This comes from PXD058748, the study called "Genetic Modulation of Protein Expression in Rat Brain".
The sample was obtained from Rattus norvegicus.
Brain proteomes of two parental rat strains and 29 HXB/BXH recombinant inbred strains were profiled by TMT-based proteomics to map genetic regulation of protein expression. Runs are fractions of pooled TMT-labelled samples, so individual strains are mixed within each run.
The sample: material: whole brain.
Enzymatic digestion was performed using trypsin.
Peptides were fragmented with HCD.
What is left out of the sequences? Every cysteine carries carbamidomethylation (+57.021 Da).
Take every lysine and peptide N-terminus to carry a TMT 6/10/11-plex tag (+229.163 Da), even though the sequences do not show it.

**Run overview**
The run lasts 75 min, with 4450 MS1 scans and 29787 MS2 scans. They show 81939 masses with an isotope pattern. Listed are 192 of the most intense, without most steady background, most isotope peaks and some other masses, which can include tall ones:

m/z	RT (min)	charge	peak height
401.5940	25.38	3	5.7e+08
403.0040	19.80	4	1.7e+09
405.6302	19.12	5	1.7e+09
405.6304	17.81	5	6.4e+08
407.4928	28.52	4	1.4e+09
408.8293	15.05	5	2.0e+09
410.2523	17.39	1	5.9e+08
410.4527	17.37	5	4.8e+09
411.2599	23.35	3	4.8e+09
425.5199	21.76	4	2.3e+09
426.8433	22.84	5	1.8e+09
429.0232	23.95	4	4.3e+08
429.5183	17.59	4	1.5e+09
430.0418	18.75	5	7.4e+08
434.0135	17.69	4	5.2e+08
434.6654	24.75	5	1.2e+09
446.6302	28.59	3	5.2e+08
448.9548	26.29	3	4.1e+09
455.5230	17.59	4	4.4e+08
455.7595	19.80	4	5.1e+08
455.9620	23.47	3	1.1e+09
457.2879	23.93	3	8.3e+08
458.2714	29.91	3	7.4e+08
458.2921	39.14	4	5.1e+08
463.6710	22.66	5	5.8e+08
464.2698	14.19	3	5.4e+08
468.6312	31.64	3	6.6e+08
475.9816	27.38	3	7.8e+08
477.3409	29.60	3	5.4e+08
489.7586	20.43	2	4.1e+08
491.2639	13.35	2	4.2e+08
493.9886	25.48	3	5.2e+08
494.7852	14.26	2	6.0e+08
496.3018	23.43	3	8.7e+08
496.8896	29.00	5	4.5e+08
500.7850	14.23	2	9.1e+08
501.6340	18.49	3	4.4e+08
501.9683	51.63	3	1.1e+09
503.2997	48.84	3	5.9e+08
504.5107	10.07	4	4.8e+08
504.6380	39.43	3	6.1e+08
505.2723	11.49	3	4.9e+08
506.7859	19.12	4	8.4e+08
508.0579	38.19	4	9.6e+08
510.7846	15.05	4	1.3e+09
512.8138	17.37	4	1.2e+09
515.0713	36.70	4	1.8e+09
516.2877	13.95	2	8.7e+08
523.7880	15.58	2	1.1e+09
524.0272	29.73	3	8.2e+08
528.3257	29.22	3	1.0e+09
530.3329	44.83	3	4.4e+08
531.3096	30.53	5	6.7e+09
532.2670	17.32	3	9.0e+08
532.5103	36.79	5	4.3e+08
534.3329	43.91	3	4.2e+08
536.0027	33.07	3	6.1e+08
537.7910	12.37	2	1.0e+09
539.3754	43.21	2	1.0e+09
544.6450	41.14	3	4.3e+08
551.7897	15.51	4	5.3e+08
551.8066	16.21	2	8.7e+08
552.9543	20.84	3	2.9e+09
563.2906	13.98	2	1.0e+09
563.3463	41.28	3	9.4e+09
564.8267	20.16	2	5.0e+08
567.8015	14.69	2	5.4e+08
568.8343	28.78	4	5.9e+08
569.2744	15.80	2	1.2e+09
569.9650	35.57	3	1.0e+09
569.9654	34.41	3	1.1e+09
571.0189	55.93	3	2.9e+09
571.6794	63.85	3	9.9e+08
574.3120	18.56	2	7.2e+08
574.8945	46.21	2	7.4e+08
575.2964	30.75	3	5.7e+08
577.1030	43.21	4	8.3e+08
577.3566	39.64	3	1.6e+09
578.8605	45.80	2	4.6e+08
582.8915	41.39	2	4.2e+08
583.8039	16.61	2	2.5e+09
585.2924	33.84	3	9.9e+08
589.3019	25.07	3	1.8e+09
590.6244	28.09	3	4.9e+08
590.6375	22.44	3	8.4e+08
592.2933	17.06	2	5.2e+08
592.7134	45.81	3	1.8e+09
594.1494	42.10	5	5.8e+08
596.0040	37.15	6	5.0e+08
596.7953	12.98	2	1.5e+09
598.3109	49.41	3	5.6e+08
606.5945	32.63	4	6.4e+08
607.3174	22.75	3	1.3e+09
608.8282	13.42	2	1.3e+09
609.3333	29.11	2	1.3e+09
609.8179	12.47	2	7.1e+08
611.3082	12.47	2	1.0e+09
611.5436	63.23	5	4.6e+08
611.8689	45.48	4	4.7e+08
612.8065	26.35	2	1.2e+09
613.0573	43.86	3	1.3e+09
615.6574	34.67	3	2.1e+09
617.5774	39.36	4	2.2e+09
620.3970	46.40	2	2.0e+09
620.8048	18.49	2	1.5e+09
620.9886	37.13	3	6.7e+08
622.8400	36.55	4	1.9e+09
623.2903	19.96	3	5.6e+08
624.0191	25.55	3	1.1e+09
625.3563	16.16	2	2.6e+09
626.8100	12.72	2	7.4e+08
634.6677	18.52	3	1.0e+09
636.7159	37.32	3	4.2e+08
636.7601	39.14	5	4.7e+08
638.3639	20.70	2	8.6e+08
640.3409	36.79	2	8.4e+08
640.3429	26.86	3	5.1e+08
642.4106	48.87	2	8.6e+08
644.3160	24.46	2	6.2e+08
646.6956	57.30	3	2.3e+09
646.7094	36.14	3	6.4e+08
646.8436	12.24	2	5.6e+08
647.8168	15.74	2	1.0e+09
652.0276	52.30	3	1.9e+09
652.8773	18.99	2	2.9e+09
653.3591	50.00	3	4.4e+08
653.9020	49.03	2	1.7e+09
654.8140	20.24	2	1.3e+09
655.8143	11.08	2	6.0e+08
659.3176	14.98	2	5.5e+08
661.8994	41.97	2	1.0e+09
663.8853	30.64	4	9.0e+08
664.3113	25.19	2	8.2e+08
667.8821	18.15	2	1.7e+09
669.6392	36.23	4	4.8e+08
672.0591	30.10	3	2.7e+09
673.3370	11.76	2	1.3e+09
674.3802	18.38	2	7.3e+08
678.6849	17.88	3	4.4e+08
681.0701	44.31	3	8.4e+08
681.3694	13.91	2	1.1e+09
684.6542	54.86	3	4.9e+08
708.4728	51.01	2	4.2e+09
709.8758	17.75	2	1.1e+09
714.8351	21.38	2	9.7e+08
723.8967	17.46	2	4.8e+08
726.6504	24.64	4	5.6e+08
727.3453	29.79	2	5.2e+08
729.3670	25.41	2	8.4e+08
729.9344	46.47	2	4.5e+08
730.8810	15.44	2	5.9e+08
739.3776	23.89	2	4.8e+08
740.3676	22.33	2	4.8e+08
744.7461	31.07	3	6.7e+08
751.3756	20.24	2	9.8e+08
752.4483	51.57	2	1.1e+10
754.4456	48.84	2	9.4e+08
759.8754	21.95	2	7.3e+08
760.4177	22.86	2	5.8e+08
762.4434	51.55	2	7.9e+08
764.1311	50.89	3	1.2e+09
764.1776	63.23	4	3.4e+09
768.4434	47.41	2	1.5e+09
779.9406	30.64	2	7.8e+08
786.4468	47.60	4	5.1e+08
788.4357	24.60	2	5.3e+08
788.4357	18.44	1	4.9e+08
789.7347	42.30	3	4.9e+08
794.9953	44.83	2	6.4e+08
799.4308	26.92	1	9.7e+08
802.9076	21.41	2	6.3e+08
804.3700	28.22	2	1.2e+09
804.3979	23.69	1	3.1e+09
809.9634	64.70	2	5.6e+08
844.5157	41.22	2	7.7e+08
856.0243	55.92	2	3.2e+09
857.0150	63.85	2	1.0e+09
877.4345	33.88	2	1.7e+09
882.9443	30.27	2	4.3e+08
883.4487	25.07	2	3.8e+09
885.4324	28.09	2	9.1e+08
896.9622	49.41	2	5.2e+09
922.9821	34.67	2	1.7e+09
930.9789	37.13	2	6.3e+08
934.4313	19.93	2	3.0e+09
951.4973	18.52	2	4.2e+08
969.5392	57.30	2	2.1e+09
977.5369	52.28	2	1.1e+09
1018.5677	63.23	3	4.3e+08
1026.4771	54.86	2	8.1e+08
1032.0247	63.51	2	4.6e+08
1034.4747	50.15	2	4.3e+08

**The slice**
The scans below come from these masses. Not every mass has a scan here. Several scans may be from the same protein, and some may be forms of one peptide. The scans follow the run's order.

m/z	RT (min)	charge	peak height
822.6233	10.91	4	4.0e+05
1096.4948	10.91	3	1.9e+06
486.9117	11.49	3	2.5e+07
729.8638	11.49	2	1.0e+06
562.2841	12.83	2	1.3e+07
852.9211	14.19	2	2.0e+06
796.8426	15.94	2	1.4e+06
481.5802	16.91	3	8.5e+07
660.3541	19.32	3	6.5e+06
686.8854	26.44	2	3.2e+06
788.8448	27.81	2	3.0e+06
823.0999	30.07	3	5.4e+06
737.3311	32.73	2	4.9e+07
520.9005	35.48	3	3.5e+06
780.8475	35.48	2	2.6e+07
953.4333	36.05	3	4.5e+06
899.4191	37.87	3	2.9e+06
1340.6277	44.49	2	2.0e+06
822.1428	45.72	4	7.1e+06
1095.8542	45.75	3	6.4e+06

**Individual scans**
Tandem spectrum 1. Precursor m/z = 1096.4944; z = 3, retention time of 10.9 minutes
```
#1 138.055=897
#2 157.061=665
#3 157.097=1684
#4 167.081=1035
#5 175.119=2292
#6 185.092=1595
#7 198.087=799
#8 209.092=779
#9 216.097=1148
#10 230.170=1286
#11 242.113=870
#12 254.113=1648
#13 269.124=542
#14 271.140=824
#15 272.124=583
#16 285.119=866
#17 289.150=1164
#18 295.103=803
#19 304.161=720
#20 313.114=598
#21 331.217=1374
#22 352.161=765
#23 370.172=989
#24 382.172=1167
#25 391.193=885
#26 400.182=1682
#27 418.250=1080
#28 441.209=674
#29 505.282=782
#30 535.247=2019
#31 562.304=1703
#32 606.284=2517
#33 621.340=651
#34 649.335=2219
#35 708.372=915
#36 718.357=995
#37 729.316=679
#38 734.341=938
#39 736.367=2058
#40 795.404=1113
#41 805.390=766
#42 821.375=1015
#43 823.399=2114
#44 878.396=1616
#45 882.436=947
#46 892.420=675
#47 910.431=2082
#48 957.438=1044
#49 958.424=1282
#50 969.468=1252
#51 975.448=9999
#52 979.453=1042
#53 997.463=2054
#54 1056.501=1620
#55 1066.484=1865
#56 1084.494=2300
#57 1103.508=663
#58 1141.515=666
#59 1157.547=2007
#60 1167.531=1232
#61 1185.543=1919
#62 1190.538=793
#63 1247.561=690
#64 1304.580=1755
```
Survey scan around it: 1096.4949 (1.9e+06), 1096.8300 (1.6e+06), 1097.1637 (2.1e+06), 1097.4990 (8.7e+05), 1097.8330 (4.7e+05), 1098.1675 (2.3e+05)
Proposed peptides:
1. TSSGSSSSSSTPSSQPSSQGGSQPGSQAGSSER: confident
Protein: non-specific serine/threonine protein kinase (Tnik, A0A0G2K490)
What each peak is: internal PS-CO at 157.097, internal PS-H2O at 167.081, y1 at 175.119, internal PS at 185.092, internal SQ-H2O at 198.087, internal SQ at 216.097, cleaved tag at 230.170, internal PGS at 242.113, internal PSS-H2O at 254.113, internal PSS at 272.124, y2 at 304.161, b1 at 331.217, internal GSQP at 370.172, y3 at 391.193, internal PSSQ at 400.182, b2 at 418.250, internal PGSQA at 441.209, b3 at 505.282, y5 at 535.247, b4 at 562.304, y6 at 606.284, a5 at 621.340, b5 at 649.335, a6 at 708.372, b6-H2O at 718.357, y7 at 734.341, b6 at 736.367, a7 at 795.404, b7-H2O at 805.390, y8 at 821.375, b7 at 823.399, y9 at 878.396, a8 at 882.436, b8-H2O at 892.420, b8 at 910.431, y10-H2O at 957.438, y10-NH3 at 958.424, a9 at 969.468, y10 at 975.448, b9-H2O at 979.453, b9 at 997.463, a10 at 1056.501, b10-H2O at 1066.484, b10 at 1084.494, y11 at 1103.508, a11 at 1157.547, b11-H2O at 1167.531, b11 at 1185.543, y12 at 1190.538, y13 at 1247.561, y14 at 1304.580

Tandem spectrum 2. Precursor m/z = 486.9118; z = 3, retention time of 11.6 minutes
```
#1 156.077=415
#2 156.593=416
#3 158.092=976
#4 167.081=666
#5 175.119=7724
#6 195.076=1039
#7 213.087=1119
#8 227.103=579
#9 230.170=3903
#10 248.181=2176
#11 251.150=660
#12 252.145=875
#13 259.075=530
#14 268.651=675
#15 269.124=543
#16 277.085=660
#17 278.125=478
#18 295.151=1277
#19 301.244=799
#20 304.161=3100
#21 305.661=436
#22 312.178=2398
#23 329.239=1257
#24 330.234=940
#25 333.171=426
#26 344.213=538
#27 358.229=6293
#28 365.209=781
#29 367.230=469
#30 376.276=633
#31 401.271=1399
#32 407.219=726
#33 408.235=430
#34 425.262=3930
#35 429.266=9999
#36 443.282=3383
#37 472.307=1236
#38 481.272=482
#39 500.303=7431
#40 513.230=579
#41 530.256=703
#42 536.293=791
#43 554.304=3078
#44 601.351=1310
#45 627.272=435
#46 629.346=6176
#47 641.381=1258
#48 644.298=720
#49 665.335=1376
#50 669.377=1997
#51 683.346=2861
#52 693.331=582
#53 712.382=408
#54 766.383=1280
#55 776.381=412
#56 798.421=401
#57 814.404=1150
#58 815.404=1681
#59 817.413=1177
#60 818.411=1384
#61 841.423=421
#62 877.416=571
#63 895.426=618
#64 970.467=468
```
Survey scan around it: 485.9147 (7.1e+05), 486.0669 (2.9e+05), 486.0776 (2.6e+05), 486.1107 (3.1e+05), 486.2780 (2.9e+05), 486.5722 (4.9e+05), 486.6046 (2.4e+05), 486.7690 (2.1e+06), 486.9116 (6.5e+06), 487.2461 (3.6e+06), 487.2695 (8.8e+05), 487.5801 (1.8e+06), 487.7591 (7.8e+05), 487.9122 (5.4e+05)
Proposed peptides:
1. QAAEM(ox)EELHR: confident
Protein: Protein bassoon (Bsn, O88778) (or a close relative)
What each peak is: y2^2+ at 156.593, y1-NH3 at 158.092, y1 at 175.119, cleaved tag at 230.170, internal LH at 251.150, internal EM(ox)-H2O at 259.075, y4-H2O^2+ at 268.651, internal EM(ox) at 277.085, y2-NH3 at 295.151, y2 at 312.178, a1 at 330.234, y5-H2O^2+ at 333.171, b1 at 358.229, a2 at 401.271, y3-NH3 at 408.235, y3 at 425.262, b2 at 429.266, a3 at 472.307, b3 at 500.303, y4-H2O at 536.293, y4 at 554.304, a4 at 601.351, b4 at 629.346, y5-H2O at 665.335, y5 at 683.346, b5-CH4SO at 712.382, y6-CH4SO at 766.383, b5 at 776.381, b6-CH4SO at 841.423, y7-CH4SO at 895.426, b7-CH4SO at 970.467

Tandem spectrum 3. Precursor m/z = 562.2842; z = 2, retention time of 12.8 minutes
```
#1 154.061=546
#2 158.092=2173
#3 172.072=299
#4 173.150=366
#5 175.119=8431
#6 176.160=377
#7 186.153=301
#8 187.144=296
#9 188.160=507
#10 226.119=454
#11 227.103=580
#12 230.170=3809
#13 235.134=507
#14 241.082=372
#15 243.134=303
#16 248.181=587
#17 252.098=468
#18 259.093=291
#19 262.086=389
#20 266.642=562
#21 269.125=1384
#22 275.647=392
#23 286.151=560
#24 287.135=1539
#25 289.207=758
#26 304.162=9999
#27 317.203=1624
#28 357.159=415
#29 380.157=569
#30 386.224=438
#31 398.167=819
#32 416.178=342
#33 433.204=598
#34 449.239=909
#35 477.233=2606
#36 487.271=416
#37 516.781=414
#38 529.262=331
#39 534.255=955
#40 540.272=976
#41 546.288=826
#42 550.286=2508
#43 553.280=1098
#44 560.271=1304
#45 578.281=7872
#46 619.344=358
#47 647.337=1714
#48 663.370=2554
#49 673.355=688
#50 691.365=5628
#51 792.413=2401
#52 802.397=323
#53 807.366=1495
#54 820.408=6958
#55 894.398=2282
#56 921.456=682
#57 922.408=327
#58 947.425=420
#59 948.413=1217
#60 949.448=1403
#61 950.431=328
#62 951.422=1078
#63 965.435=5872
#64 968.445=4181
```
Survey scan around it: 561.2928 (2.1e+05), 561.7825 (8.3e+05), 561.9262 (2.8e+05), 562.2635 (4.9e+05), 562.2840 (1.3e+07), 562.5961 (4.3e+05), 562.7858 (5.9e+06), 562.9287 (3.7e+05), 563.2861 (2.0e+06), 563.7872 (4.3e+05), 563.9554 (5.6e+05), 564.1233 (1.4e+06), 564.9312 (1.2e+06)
Proposed peptides:
1. SCTLEER: confident
Protein: Phosphomannomutase (Pmm1, A6HT35)
What each peak is: y1-NH3 at 158.092, y1 at 175.119, cleaved tag at 230.170, internal EE-H2O at 241.082, internal LE at 243.134, internal EE at 259.093, internal CT at 262.086, y2-H2O at 286.151, y2-NH3 at 287.135, a1 at 289.207, y2 at 304.162, b1 at 317.203, y3-NH3 at 416.178, y3 at 433.204, a2 at 449.239, b2 at 477.233, y4-NH3 at 529.262, y4 at 546.288, a3 at 550.286, precursor-H2O^2+ at 553.280, b3-H2O at 560.271, b3 at 578.281, y5 at 647.337, a4 at 663.370, b4-H2O at 673.355, b4 at 691.365, a5 at 792.413, b5-H2O at 802.397, y6 at 807.366, b5 at 820.408, a6 at 921.456, b6 at 949.448

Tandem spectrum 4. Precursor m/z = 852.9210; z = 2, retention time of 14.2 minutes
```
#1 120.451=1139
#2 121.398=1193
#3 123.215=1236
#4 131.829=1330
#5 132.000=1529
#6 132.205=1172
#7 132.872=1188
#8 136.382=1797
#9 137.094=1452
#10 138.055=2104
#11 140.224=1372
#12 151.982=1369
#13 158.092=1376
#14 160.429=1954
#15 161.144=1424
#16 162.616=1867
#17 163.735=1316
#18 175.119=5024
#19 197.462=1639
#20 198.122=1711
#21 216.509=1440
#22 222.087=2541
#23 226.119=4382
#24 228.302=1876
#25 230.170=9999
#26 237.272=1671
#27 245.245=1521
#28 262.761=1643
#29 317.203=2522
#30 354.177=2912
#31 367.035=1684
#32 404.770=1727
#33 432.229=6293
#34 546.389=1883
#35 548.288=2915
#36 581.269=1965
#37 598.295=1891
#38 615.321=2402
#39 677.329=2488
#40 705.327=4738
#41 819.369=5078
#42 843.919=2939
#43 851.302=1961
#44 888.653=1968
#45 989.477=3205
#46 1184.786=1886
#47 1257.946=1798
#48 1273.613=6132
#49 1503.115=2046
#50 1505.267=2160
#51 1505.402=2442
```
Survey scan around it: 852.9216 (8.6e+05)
Proposed peptides:
1. SDGSENLGTPQQSR: confident
Protein: Pericentriolar material 1 (Pcm1, A0A8I5ZUW5)
What each peak is: y1-NH3 at 158.092, y1 at 175.119, cleaved tag at 230.170, b1 at 317.203, internal PQQ at 354.177, b2 at 432.229, y5-NH3 at 598.295, y5 at 615.321, a5 at 677.329, b5 at 705.327, b6 at 819.369, precursor-H2O^2+ at 843.919, b8 at 989.477, y12 at 1273.613

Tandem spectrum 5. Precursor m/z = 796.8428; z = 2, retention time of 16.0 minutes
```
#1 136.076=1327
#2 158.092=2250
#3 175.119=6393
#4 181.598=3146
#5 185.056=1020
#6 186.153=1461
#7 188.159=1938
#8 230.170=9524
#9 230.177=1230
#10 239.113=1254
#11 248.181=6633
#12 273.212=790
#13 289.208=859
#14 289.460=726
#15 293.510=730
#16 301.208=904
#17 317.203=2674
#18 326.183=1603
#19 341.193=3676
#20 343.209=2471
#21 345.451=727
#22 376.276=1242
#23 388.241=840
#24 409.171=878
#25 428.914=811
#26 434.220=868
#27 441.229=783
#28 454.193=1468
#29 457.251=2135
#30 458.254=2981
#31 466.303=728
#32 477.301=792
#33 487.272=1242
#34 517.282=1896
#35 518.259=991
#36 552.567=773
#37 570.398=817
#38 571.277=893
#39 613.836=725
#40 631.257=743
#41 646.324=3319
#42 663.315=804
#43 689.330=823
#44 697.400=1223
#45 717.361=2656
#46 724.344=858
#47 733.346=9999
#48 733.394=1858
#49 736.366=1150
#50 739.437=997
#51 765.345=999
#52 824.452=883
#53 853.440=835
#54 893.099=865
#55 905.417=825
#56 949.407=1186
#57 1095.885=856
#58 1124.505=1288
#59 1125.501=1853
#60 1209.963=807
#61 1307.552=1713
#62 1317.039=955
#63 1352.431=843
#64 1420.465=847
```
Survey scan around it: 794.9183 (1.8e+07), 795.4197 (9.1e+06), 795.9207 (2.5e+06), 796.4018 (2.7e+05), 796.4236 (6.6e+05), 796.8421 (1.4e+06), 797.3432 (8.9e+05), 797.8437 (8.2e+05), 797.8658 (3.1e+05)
Proposed peptides:
1. SAEEAYEDM(ox)M(ox)R: confident
Protein: Protein bassoon (Bsn, O88778)
What each peak is: Y immonium at 136.076, y1-NH3 at 158.092, y1 at 175.119, cleaved tag at 230.170, a1 at 289.208, b1 at 317.203, b2 at 388.241, b3 at 517.282, b4 at 646.324, b5 at 717.361, b8 at 1124.505

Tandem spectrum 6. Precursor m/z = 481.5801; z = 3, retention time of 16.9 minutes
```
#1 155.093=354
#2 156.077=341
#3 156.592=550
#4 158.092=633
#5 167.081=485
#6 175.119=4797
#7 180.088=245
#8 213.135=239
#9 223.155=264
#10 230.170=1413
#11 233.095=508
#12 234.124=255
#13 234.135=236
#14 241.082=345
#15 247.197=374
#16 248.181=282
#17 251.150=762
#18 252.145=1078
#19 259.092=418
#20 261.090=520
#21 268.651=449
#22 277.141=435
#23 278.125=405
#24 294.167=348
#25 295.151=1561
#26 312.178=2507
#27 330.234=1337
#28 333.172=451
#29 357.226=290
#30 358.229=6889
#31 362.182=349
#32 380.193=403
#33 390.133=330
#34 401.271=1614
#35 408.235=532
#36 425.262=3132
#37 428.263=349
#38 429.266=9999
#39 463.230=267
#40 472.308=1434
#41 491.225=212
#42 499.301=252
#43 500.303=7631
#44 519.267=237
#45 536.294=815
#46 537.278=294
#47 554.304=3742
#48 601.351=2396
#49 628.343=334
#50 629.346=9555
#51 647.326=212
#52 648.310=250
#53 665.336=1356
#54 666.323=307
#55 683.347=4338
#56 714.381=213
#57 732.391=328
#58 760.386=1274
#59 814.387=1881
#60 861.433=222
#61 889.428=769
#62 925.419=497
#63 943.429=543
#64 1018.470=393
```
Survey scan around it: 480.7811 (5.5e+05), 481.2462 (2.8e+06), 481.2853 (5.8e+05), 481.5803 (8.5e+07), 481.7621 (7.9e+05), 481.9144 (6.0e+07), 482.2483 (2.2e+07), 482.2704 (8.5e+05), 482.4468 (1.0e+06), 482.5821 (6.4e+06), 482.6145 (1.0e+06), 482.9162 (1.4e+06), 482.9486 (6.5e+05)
Relative to scan 2, the neutral mass is about 16.00 Da lighter. Shared peaks include that scan's b3, b4, y1, y2, y2^2+, y3, y4 and y5. Shifted by that mass: scan 2's b5 to 760.386.
Proposed peptides:
1. QAAEMEELHR: confident
Protein: Protein bassoon (Bsn, O88778) (or a close relative)
What each peak is: y2^2+ at 156.592, y1-NH3 at 158.092, y1 at 175.119, y3^2+ at 213.135, internal LH-CO at 223.155, cleaved tag at 230.170, internal EM-CO at 233.095, internal EE-H2O at 241.082, internal LH at 251.150, internal EE at 259.092, internal EM at 261.090, y4-H2O^2+ at 268.651, y2-H2O at 294.167, y2-NH3 at 295.151, y2 at 312.178, a1 at 330.234, y5-H2O^2+ at 333.172, b1 at 358.229, internal ELH-H2O at 362.182, internal ELH at 380.193, internal EME at 390.133, a2 at 401.271, y3-NH3 at 408.235, y3 at 425.262, b2 at 429.266, a3 at 472.308, b3 at 500.303, y4-H2O at 536.294, y4-NH3 at 537.278, y4 at 554.304, a4 at 601.351, b4 at 629.346, y5-H2O at 665.336, y5-NH3 at 666.323, y5 at 683.347, a5 at 732.391, b5 at 760.386, y6 at 814.387, a6 at 861.433, b6 at 889.428, y7-H2O at 925.419, y7 at 943.429, b7 at 1018.470

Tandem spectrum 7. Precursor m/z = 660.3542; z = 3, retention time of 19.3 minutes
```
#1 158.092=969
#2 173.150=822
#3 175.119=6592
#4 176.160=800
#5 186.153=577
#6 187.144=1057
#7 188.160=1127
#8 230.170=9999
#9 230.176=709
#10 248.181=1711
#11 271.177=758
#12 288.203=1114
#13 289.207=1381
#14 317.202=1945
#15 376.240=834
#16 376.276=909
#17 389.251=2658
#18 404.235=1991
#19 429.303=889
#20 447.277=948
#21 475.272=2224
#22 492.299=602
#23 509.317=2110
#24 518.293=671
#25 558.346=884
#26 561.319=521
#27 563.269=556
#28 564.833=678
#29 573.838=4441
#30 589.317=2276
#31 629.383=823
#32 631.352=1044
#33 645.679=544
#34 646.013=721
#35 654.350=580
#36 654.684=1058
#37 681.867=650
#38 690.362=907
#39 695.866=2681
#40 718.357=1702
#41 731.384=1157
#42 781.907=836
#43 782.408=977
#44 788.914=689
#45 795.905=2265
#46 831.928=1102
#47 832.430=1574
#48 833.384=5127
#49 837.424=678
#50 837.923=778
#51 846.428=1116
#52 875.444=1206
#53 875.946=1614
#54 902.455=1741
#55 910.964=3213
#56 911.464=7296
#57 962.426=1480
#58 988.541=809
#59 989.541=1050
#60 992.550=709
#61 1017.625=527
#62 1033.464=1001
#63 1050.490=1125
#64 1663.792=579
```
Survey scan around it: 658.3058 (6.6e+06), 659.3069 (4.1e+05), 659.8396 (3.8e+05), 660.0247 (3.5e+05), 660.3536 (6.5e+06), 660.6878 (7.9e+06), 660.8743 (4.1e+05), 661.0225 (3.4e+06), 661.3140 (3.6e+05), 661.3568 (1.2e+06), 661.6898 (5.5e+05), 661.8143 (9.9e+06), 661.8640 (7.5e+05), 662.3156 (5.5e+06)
Proposed peptides:
1. SSANEDEAKAETIR: confident
Protein: Synapsin-2 (Syn2, Q63537)
What each peak is: y1-NH3 at 158.092, y1 at 175.119, cleaved tag at 230.170, y2-NH3 at 271.177, y2 at 288.203, a1 at 289.207, b1 at 317.202, a2 at 376.240, y3 at 389.251, b2 at 404.235, internal AK at 429.303, a3 at 447.277, b3 at 475.272, y7^2+ at 509.317, y4 at 518.293, internal EAK at 558.346, a4 at 561.319, y8-H2O^2+ at 564.833, y8^2+ at 573.838, b4 at 589.317, internal EAKA at 629.383, y9^2+ at 631.352, precursor-H2O^3+ at 654.350, precursor-NH3^3+ at 654.684, a5 at 690.362, b9^2+ at 695.866, b5 at 718.357, b10^2+ at 731.384, b11^2+ at 795.905, y13^2+ at 831.928, y13^2+ M+1 at 832.430, b6 at 833.384, b12-H2O^2+ at 837.424, b12-NH3^2+ at 837.923, b12^2+ at 846.428, b7 at 962.426, y7 at 1017.625, b8 at 1033.464

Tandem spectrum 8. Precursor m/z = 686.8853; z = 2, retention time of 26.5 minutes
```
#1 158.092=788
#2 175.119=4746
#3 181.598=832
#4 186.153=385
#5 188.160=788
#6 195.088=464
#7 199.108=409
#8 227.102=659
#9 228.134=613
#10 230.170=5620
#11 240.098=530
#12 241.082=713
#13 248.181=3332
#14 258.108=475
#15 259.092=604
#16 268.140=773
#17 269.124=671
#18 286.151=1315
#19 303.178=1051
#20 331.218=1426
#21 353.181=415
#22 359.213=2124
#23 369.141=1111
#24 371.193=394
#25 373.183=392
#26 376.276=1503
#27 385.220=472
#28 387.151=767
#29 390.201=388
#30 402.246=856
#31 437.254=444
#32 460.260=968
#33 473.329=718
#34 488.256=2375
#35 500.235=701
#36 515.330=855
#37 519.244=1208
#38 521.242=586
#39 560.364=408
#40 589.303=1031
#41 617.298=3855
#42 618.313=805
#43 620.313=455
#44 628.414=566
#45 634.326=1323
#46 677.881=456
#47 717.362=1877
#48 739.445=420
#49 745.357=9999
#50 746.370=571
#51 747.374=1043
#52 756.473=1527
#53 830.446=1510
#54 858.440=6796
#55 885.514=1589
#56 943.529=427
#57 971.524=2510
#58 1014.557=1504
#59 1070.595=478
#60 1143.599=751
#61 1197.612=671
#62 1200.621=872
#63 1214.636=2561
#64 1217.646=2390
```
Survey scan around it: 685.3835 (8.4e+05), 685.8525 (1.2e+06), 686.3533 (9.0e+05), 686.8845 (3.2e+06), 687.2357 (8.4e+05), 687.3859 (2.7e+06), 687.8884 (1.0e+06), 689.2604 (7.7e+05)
Proposed peptides:
1. EEEQLLVQR: confident
Protein: Protein bassoon (Bsn, O88778)
What each peak is: y1-NH3 at 158.092, y1 at 175.119, internal VQ at 228.134, cleaved tag at 230.170, internal EQ-H2O at 240.098, internal EE-H2O at 241.082, internal EQ at 258.108, internal EE at 259.092, y2-NH3 at 286.151, y2 at 303.178, a1 at 331.218, internal EQL-H2O at 353.181, b1 at 359.213, internal EEQ-H2O at 369.141, internal EQL at 371.193, y3-NH3 at 385.220, internal EEQ at 387.151, y3 at 402.246, a2 at 460.260, b2 at 488.256, internal EEQL at 500.235, y4 at 515.330, a3 at 589.303, b3 at 617.298, y5 at 628.414, precursor-H2O^2+ at 677.881, a4 at 717.362, y6-NH3 at 739.445, b4 at 745.357, y6 at 756.473, a5 at 830.446, b5 at 858.440, y7 at 885.514, a6 at 943.529, b6 at 971.524, y8 at 1014.557, b7 at 1070.595

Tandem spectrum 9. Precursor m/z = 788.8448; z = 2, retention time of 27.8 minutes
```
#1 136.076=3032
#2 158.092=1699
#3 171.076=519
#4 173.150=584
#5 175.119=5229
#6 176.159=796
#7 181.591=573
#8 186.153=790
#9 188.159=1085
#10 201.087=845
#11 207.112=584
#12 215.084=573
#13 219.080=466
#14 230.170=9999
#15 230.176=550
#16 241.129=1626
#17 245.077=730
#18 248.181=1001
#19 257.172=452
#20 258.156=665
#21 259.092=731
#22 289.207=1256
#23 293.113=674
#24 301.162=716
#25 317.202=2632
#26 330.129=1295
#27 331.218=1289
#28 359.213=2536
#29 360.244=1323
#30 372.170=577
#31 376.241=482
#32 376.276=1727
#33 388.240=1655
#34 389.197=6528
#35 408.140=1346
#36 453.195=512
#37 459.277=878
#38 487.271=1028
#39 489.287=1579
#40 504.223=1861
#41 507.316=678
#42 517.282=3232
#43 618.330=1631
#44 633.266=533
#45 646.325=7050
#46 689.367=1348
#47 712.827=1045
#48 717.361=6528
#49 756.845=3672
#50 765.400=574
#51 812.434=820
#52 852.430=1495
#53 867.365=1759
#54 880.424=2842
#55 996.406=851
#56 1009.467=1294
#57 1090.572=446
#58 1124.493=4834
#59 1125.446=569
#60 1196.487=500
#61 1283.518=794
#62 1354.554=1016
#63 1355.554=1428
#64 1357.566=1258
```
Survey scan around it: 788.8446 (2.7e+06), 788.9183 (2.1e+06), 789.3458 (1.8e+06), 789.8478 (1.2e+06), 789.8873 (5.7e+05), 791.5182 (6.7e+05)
Compared with scan 5, this peptide measures about 16.00 Da lighter. Recurring here: that scan's b1, b2, b3, b4, b5, b8 and y1.
Proposed peptides:
1. SAEEAYEDMM(ox)R: tentative
2. SAEEAYEDM(ox)MR: tentative
Protein: Protein bassoon (Bsn, O88778)
What each peak is, taking the likeliest candidate: Y immonium at 136.076, y1-NH3 at 158.092, y1 at 175.119, internal AE at 201.087, cleaved tag at 230.170, internal ED at 245.077, y2-CH4SO at 258.156, internal EE at 259.092, a1 at 289.207, internal YE at 293.113, b1 at 317.202, internal AEE at 330.129, a2 at 360.244, b2 at 388.240, y3-CH4SO at 389.197, internal YED at 408.140, y3 at 453.195, a3 at 489.287, y4-CH4SO at 504.223, b3 at 517.282, a4 at 618.330, y5-CH4SO at 633.266, b4 at 646.325, a5 at 689.367, b5 at 717.361, precursor-CH4SO^2+ at 756.845, a6 at 852.430, y7-CH4SO at 867.365, b6 at 880.424, y8-CH4SO at 996.406, b7 at 1009.467, b8 at 1124.493, y9-CH4SO at 1125.446, y10-CH4SO at 1196.487

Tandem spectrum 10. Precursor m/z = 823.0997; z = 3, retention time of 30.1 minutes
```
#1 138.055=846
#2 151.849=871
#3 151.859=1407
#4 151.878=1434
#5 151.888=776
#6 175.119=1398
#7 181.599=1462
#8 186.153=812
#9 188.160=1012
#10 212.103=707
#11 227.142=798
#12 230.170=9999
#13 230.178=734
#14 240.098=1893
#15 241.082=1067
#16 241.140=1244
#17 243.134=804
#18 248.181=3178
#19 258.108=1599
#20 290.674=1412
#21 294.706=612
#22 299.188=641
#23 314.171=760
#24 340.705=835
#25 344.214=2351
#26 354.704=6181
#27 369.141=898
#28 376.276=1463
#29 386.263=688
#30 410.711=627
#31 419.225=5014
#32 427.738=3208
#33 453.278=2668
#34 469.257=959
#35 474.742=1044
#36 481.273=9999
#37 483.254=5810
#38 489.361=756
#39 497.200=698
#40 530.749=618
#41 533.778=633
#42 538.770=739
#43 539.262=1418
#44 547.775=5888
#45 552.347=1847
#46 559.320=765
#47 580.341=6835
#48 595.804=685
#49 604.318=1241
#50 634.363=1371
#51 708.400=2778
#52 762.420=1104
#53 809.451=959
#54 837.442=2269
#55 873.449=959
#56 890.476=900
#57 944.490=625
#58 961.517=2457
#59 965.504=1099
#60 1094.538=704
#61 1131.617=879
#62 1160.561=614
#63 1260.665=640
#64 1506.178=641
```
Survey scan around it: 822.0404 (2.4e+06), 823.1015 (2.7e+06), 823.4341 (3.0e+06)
Proposed peptides:
1. NHVQEQELEAVAQQKEE: confident
Protein: Family with sequence similarity 120 member C (Fam120c, A0A8I6A052)
What each peak is: cleaved tag at 230.170, internal QE-H2O at 240.098, b2^2+ at 241.140, internal EL at 243.134, internal QE at 258.108, b3^2+ at 290.674, internal LEA at 314.171, b1 at 344.214, b4^2+ at 354.704, b5-NH3^2+ at 410.711, b5^2+ at 419.225, a2 at 453.278, b6-NH3^2+ at 474.742, b2 at 481.273, b6^2+ at 483.254, b7-H2O^2+ at 538.770, b7-NH3^2+ at 539.262, b7^2+ at 547.775, a3 at 552.347, b3 at 580.341, b8-NH3^2+ at 595.804, b8^2+ at 604.318, y3 at 634.363, b4 at 708.400, y4 at 762.420, a5 at 809.451, b5 at 837.442, y5-NH3 at 873.449, y5 at 890.476, y6 at 961.517, b6 at 965.504, b7 at 1094.538, y8 at 1131.617, y9 at 1260.665

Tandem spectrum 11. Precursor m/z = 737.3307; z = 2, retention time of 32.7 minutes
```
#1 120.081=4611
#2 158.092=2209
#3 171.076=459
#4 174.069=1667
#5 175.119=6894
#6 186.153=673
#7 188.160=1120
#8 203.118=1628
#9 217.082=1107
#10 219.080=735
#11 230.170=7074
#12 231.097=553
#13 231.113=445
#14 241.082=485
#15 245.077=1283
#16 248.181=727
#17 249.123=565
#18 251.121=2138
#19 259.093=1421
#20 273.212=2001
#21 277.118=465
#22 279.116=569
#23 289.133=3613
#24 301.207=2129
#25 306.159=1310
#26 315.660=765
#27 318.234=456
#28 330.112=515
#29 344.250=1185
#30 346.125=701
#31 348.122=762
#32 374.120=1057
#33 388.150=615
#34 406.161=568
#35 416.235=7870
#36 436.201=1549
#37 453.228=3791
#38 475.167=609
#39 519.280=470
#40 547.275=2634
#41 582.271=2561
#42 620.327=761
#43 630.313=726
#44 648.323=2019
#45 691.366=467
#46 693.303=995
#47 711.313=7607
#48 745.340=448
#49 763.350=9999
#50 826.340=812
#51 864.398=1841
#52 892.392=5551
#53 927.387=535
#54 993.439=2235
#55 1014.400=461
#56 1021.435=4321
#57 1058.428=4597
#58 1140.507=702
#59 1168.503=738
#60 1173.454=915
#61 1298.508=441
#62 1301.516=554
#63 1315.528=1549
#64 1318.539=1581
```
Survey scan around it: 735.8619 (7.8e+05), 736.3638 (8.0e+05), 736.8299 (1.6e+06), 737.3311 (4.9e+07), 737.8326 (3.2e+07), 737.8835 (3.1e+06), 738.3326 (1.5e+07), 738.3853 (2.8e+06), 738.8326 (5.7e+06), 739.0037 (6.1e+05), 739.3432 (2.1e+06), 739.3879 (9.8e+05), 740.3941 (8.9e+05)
Proposed peptides:
1. ADMTDEEFMR: confident
Protein: Protein bassoon (Bsn, O88778)
What each peak is: F immonium at 120.081, y1-NH3 at 158.092, y1 at 175.119, internal TD at 217.082, cleaved tag at 230.170, internal EE-CO at 231.097, internal EE-H2O at 241.082, internal DE at 245.077, internal EF-CO at 249.123, internal FM-CO at 251.121, internal EE at 259.093, a1 at 273.212, internal EF at 277.118, internal FM at 279.116, y2-NH3 at 289.133, b1 at 301.207, y2 at 306.159, internal DMT-H2O at 330.112, internal TDE at 346.125, internal DMT at 348.122, internal DEE at 374.120, internal EEF-H2O at 388.150, internal EEF at 406.161, b2 at 416.235, y3-NH3 at 436.201, y3 at 453.228, internal TDEE at 475.167, a3 at 519.280, b3 at 547.275, y4 at 582.271, a4 at 620.327, b4-H2O at 630.313, b4 at 648.323, y5-H2O at 693.303, y5 at 711.313, b5-H2O at 745.340, b5 at 763.350, y6 at 826.340, a6 at 864.398, b6 at 892.392, y7 at 927.387, a7 at 993.439, b7 at 1021.435, y8 at 1058.428, a8 at 1140.507, b8 at 1168.503, y9 at 1173.454

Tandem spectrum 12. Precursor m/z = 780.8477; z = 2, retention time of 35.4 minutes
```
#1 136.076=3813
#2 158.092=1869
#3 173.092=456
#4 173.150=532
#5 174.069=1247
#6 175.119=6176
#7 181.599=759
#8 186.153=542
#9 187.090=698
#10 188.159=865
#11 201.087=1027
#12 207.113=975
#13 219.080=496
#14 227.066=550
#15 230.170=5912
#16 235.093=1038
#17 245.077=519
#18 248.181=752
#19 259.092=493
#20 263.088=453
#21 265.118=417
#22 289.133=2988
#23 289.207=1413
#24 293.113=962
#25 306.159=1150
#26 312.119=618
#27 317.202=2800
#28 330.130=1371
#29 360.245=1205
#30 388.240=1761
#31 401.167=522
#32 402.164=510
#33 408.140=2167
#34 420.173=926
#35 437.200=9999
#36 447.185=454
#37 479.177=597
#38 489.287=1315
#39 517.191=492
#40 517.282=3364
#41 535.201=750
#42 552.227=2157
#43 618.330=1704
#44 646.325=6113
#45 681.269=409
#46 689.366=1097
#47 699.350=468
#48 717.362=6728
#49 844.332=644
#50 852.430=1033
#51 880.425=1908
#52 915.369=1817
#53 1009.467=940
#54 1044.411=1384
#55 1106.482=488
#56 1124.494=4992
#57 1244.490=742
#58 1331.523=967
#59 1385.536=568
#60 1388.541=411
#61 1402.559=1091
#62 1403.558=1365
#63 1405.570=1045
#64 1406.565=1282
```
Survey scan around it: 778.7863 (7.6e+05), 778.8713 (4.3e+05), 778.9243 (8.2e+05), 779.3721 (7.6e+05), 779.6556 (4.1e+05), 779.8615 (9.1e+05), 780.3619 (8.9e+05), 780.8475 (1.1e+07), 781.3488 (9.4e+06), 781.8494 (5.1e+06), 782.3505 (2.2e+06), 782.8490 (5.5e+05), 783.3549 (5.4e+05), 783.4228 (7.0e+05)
Compared with scan 5, this peptide measures about 31.99 Da lighter. Shared peaks include scan 5's b1, b2, b3, b4, b5, b8 and y1.
Proposed peptides:
1. SAEEAYEDMMR: confident
Protein: Protein bassoon (Bsn, O88778)
What each peak is: Y immonium at 136.076, y1-NH3 at 158.092, internal AE-CO at 173.092, y1 at 175.119, internal AE at 201.087, internal ED-H2O at 227.066, cleaved tag at 230.170, internal MM-CO at 235.093, internal ED at 245.077, internal EE at 259.092, internal MM at 263.088, internal YE-CO at 265.118, y2-NH3 at 289.133, a1 at 289.207, internal YE at 293.113, y2 at 306.159, internal AEE-H2O at 312.119, b1 at 317.202, internal AEE at 330.130, a2 at 360.245, b2 at 388.240, internal AEEA at 401.167, internal YED at 408.140, y3-NH3 at 420.173, y3 at 437.200, internal AYED at 479.177, a3 at 489.287, b3 at 517.282, y4-NH3 at 535.201, y4 at 552.227, a4 at 618.330, b4 at 646.325, y5 at 681.269, a5 at 689.366, b5-H2O at 699.350, b5 at 717.362, y6 at 844.332, a6 at 852.430, b6 at 880.425, y7 at 915.369, b7 at 1009.467, y8 at 1044.411, b8-H2O at 1106.482, b8 at 1124.494, y10 at 1244.490

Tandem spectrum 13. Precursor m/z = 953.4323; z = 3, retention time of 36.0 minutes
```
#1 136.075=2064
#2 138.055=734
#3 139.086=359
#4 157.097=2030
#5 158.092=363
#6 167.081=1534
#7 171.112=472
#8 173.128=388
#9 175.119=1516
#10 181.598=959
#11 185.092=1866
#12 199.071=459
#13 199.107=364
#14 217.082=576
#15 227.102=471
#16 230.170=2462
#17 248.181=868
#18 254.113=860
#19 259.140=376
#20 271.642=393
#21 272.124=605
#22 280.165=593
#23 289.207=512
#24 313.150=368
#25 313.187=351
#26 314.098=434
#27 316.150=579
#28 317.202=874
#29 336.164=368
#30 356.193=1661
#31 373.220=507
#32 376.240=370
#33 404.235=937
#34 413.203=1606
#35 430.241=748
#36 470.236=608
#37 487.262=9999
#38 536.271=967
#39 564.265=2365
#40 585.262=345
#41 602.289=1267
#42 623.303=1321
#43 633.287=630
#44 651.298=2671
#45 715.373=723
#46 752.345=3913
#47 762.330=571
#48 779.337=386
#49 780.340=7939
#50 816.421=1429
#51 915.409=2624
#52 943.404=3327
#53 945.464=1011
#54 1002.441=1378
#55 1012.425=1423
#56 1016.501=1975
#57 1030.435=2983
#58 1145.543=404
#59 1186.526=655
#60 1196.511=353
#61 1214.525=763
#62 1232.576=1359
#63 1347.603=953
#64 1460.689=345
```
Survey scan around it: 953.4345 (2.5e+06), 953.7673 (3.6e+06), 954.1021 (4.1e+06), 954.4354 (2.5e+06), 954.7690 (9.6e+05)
Proposed peptides:
1. SSCSEYSPSPSLDSEAETLDGGPTR: confident
Protein: Protein bassoon (Bsn, O88778)
What each peak is: Y immonium at 136.075, internal SP-CO at 157.097, y1-NH3 at 158.092, internal SP-H2O at 167.081, internal PT-CO at 171.112, y1 at 175.119, internal SP at 185.092, internal SE-H2O at 199.071, internal PT at 199.107, internal SE at 217.082, cleaved tag at 230.170, internal SPS-H2O at 254.113, y2-NH3 at 259.140, internal SPS at 272.124, a1 at 289.207, internal GGPT at 313.150, internal SLD at 316.150, b1 at 317.202, y3-NH3 at 356.193, y3 at 373.220, a2 at 376.240, b2 at 404.235, internal PSLD at 413.203, y4 at 430.241, y5-NH3 at 470.236, y5 at 487.262, a3 at 536.271, b3 at 564.265, y6-NH3 at 585.262, y6 at 602.289, a4 at 623.303, b4-H2O at 633.287, b4 at 651.298, y7 at 715.373, a5 at 752.345, b5-H2O at 762.330, b5 at 780.340, y8 at 816.421, a6 at 915.409, b6 at 943.404, y9 at 945.464, a7 at 1002.441, b7-H2O at 1012.425, y10 at 1016.501, b7 at 1030.435, y11 at 1145.543, a9 at 1186.526, b9-H2O at 1196.511, b9 at 1214.525, y12 at 1232.576, y13 at 1347.603, y14 at 1460.689

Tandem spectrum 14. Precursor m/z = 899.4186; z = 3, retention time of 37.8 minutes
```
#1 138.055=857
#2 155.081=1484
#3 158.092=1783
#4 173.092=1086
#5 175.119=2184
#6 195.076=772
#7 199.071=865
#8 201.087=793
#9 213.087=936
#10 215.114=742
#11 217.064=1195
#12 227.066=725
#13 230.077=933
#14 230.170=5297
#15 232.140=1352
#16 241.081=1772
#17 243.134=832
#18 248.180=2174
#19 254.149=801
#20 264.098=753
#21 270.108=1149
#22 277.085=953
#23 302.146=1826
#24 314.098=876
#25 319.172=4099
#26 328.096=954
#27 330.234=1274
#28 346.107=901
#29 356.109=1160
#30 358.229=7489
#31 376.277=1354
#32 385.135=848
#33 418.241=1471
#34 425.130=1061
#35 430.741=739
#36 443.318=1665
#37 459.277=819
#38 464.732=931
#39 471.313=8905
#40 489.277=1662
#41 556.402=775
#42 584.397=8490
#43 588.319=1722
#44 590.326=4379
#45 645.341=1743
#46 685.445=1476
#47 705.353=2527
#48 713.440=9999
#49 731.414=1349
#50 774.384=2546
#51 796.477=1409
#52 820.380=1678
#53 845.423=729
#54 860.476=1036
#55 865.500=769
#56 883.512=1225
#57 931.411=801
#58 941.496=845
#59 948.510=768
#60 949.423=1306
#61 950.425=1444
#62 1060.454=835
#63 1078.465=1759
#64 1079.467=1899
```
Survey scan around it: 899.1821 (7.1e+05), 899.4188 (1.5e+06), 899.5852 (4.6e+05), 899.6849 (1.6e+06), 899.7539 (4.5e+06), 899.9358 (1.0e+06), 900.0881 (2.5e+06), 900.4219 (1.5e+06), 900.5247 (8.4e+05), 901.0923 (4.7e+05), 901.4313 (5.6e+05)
Proposed peptides:
1. QILEM(ox)SAEEDNLEEDDTAVSGR: confident
Protein: Protein bassoon (Bsn, O88778)
What each peak is: internal TA-H2O at 155.081, y1-NH3 at 158.092, internal TA at 173.092, y1 at 175.119, internal AE at 201.087, y2-NH3 at 215.114, internal DN at 230.077, cleaved tag at 230.170, y2 at 232.140, internal LE at 243.134, internal EM(ox) at 277.085, y3-NH3 at 302.146, y3 at 319.172, a1 at 330.234, b1 at 358.229, y4 at 418.241, a2 at 443.318, b2 at 471.313, y5 at 489.277, a3 at 556.402, b3 at 584.397, y6 at 590.326, a4 at 685.445, y7 at 705.353, b4 at 713.440, b5-CH4SO at 796.477, y8 at 820.380, b5 at 860.476, b6-CH4SO at 883.512, y9-H2O at 931.411, y9 at 949.423, y9 M+1 at 950.425, y10-H2O at 1060.454, y10 at 1078.465, y10 M+1 at 1079.467

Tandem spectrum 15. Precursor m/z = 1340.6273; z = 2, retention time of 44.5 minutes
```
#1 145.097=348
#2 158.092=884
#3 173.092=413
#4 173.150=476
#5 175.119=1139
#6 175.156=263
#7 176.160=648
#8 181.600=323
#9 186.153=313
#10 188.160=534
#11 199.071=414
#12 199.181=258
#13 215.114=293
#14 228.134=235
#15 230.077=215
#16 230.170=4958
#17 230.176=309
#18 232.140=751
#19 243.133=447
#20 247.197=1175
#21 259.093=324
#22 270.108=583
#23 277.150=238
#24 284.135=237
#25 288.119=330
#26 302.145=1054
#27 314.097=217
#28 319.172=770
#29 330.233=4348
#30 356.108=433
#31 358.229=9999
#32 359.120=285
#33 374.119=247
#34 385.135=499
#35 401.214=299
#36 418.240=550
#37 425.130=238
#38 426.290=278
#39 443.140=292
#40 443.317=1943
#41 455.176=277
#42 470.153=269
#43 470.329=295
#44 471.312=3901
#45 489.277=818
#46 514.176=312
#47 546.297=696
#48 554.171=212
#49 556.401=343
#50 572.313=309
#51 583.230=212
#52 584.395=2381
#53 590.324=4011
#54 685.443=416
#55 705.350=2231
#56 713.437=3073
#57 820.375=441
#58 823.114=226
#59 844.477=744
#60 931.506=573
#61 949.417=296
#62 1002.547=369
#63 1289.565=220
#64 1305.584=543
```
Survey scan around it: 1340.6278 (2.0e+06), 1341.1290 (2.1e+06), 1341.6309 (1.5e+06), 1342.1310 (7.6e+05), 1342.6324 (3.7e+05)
Relative to scan 14, the neutral mass is about 15.99 Da lighter. Recurring here: scan 14's y2, y3, y4, y5, y6, y7, y8 and y9. Shifted by that mass: scan 14's b5 to 844.477.
Proposed peptides:
1. QILEMSAEEDNLEEDDTAVSGR: confident
Protein: Protein bassoon (Bsn, O88778)
What each peak is: internal TA-CO at 145.097, y1-NH3 at 158.092, internal TA at 173.092, y1 at 175.119, y2-NH3 at 215.114, internal NL at 228.134, internal DN at 230.077, cleaved tag at 230.170, y2 at 232.140, internal LE at 243.133, internal EE at 259.093, internal SAE-H2O at 270.108, internal SAE at 288.119, y3-NH3 at 302.145, y3 at 319.172, a1 at 330.233, internal EED-H2O at 356.108, b1 at 358.229, internal EDN at 359.120, internal EED at 374.119, y4-NH3 at 401.214, y4 at 418.240, a2 at 443.317, b2 at 471.312, y5 at 489.277, a3 at 556.401, y6-H2O at 572.313, b3 at 584.395, y6 at 590.324, a4 at 685.443, y7 at 705.350, b4 at 713.437, y8 at 820.375, b5 at 844.477, b6 at 931.506, y9 at 949.417, b7 at 1002.547, y12 at 1305.584

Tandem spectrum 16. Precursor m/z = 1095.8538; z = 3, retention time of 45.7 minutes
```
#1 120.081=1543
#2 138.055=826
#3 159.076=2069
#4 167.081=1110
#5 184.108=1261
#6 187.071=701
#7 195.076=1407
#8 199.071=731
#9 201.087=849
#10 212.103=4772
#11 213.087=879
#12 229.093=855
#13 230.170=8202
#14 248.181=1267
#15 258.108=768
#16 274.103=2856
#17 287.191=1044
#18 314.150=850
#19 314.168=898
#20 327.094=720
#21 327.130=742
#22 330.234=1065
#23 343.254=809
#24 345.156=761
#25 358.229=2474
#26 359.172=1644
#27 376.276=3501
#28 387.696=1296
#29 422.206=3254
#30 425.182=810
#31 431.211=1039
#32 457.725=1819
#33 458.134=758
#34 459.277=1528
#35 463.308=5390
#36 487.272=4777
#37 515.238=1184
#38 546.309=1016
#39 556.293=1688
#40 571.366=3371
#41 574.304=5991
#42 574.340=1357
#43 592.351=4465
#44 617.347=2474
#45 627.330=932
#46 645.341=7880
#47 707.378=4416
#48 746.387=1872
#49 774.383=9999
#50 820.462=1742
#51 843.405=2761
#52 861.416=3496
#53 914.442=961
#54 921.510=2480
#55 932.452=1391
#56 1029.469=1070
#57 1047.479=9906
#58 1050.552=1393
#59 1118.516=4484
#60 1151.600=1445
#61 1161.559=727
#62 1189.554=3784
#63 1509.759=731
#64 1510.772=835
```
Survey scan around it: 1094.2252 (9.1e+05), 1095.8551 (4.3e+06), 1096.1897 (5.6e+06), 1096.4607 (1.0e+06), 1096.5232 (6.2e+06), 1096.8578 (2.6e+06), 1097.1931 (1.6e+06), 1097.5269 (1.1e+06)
Proposed peptides:
1. GAESAESADAAIMNNDPNFTETIDESK: confident
Protein: Contactin associated protein 2 (Cntnap2, A0A8I6GH02)
What each peak is: F immonium at 120.081, internal SA at 159.076, internal PN-CO at 184.108, internal AD at 187.071, internal AE at 201.087, internal PN at 212.103, internal DP at 213.087, internal NN at 229.093, cleaved tag at 230.170, internal ADA at 258.108, internal SAD at 274.103, b1 at 287.191, internal NDP at 327.130, a2 at 330.234, b2 at 358.229, internal PNF at 359.172, y1 at 376.276, a3 at 459.277, y2 at 463.308, b3 at 487.272, a4 at 546.309, b4-H2O at 556.293, b4 at 574.304, y3-H2O at 574.340, y3 at 592.351, a5 at 617.347, b5-H2O at 627.330, b5 at 645.341, y4 at 707.378, y11-H2O^2+ at 746.387, b6 at 774.383, y5 at 820.462, b7-H2O at 843.405, b7 at 861.416, b8-H2O at 914.442, y6 at 921.510, b8 at 932.452, b9-H2O at 1029.469, b9 at 1047.479, y7 at 1050.552, b10 at 1118.516, y8 at 1151.600, a11 at 1161.559, b11 at 1189.554, y11 at 1509.759, y11 M+1 at 1510.772

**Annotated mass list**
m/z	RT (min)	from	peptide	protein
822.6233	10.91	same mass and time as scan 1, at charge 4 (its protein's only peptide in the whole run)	TSSGSSSSSSTPSSQPSSQGGSQPGSQAGSSER	Tnik (rests on one peptide)
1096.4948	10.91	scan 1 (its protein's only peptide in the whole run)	TSSGSSSSSSTPSSQPSSQGGSQPGSQAGSSER	Tnik (rests on one peptide)
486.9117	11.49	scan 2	QAAEM(ox)EELHR	Bsn (or a close relative)
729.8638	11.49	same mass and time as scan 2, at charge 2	QAAEM(ox)EELHR	Bsn (or a close relative)
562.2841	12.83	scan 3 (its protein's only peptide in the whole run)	SCTLEER	Pmm1 (rests on one peptide)
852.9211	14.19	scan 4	SDGSENLGTPQQSR	Pcm1
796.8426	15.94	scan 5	SAEEAYEDM(ox)M(ox)R	Bsn
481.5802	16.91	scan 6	QAAEMEELHR	Bsn (or a close relative)
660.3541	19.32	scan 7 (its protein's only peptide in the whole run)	SSANEDEAKAETIR	Syn2 (rests on one peptide)
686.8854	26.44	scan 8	EEEQLLVQR	Bsn
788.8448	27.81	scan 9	SAEEAYEDMM(ox)R (site uncertain)	Bsn
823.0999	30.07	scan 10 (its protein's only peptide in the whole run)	NHVQEQELEAVAQQKEE	Fam120c (rests on one peptide)
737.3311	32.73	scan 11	ADMTDEEFMR	Bsn
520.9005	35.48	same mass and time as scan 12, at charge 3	SAEEAYEDMMR	Bsn
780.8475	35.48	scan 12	SAEEAYEDMMR	Bsn
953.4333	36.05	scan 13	SSCSEYSPSPSLDSEAETLDGGPTR	Bsn
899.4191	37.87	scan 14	QILEM(ox)SAEEDNLEEDDTAVSGR	Bsn
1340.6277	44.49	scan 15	QILEMSAEEDNLEEDDTAVSGR	Bsn
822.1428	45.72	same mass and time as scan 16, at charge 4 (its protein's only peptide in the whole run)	GAESAESADAAIMNNDPNFTETIDESK	Cntnap2 (rests on one peptide)
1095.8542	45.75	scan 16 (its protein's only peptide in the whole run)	GAESAESADAAIMNNDPNFTETIDESK	Cntnap2 (rests on one peptide)

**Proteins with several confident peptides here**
- Scans 2, 5, 6, 8, 9, 11, 12, 13, 14 and 15: 6 peptides of Protein bassoon (Bsn, O88778). These scans cover residues 831-840, 842-863, 1106-1140, 1178-1188 and 2400-2408 of its 3938 residues. 1 of the peptides could also come from a close relative.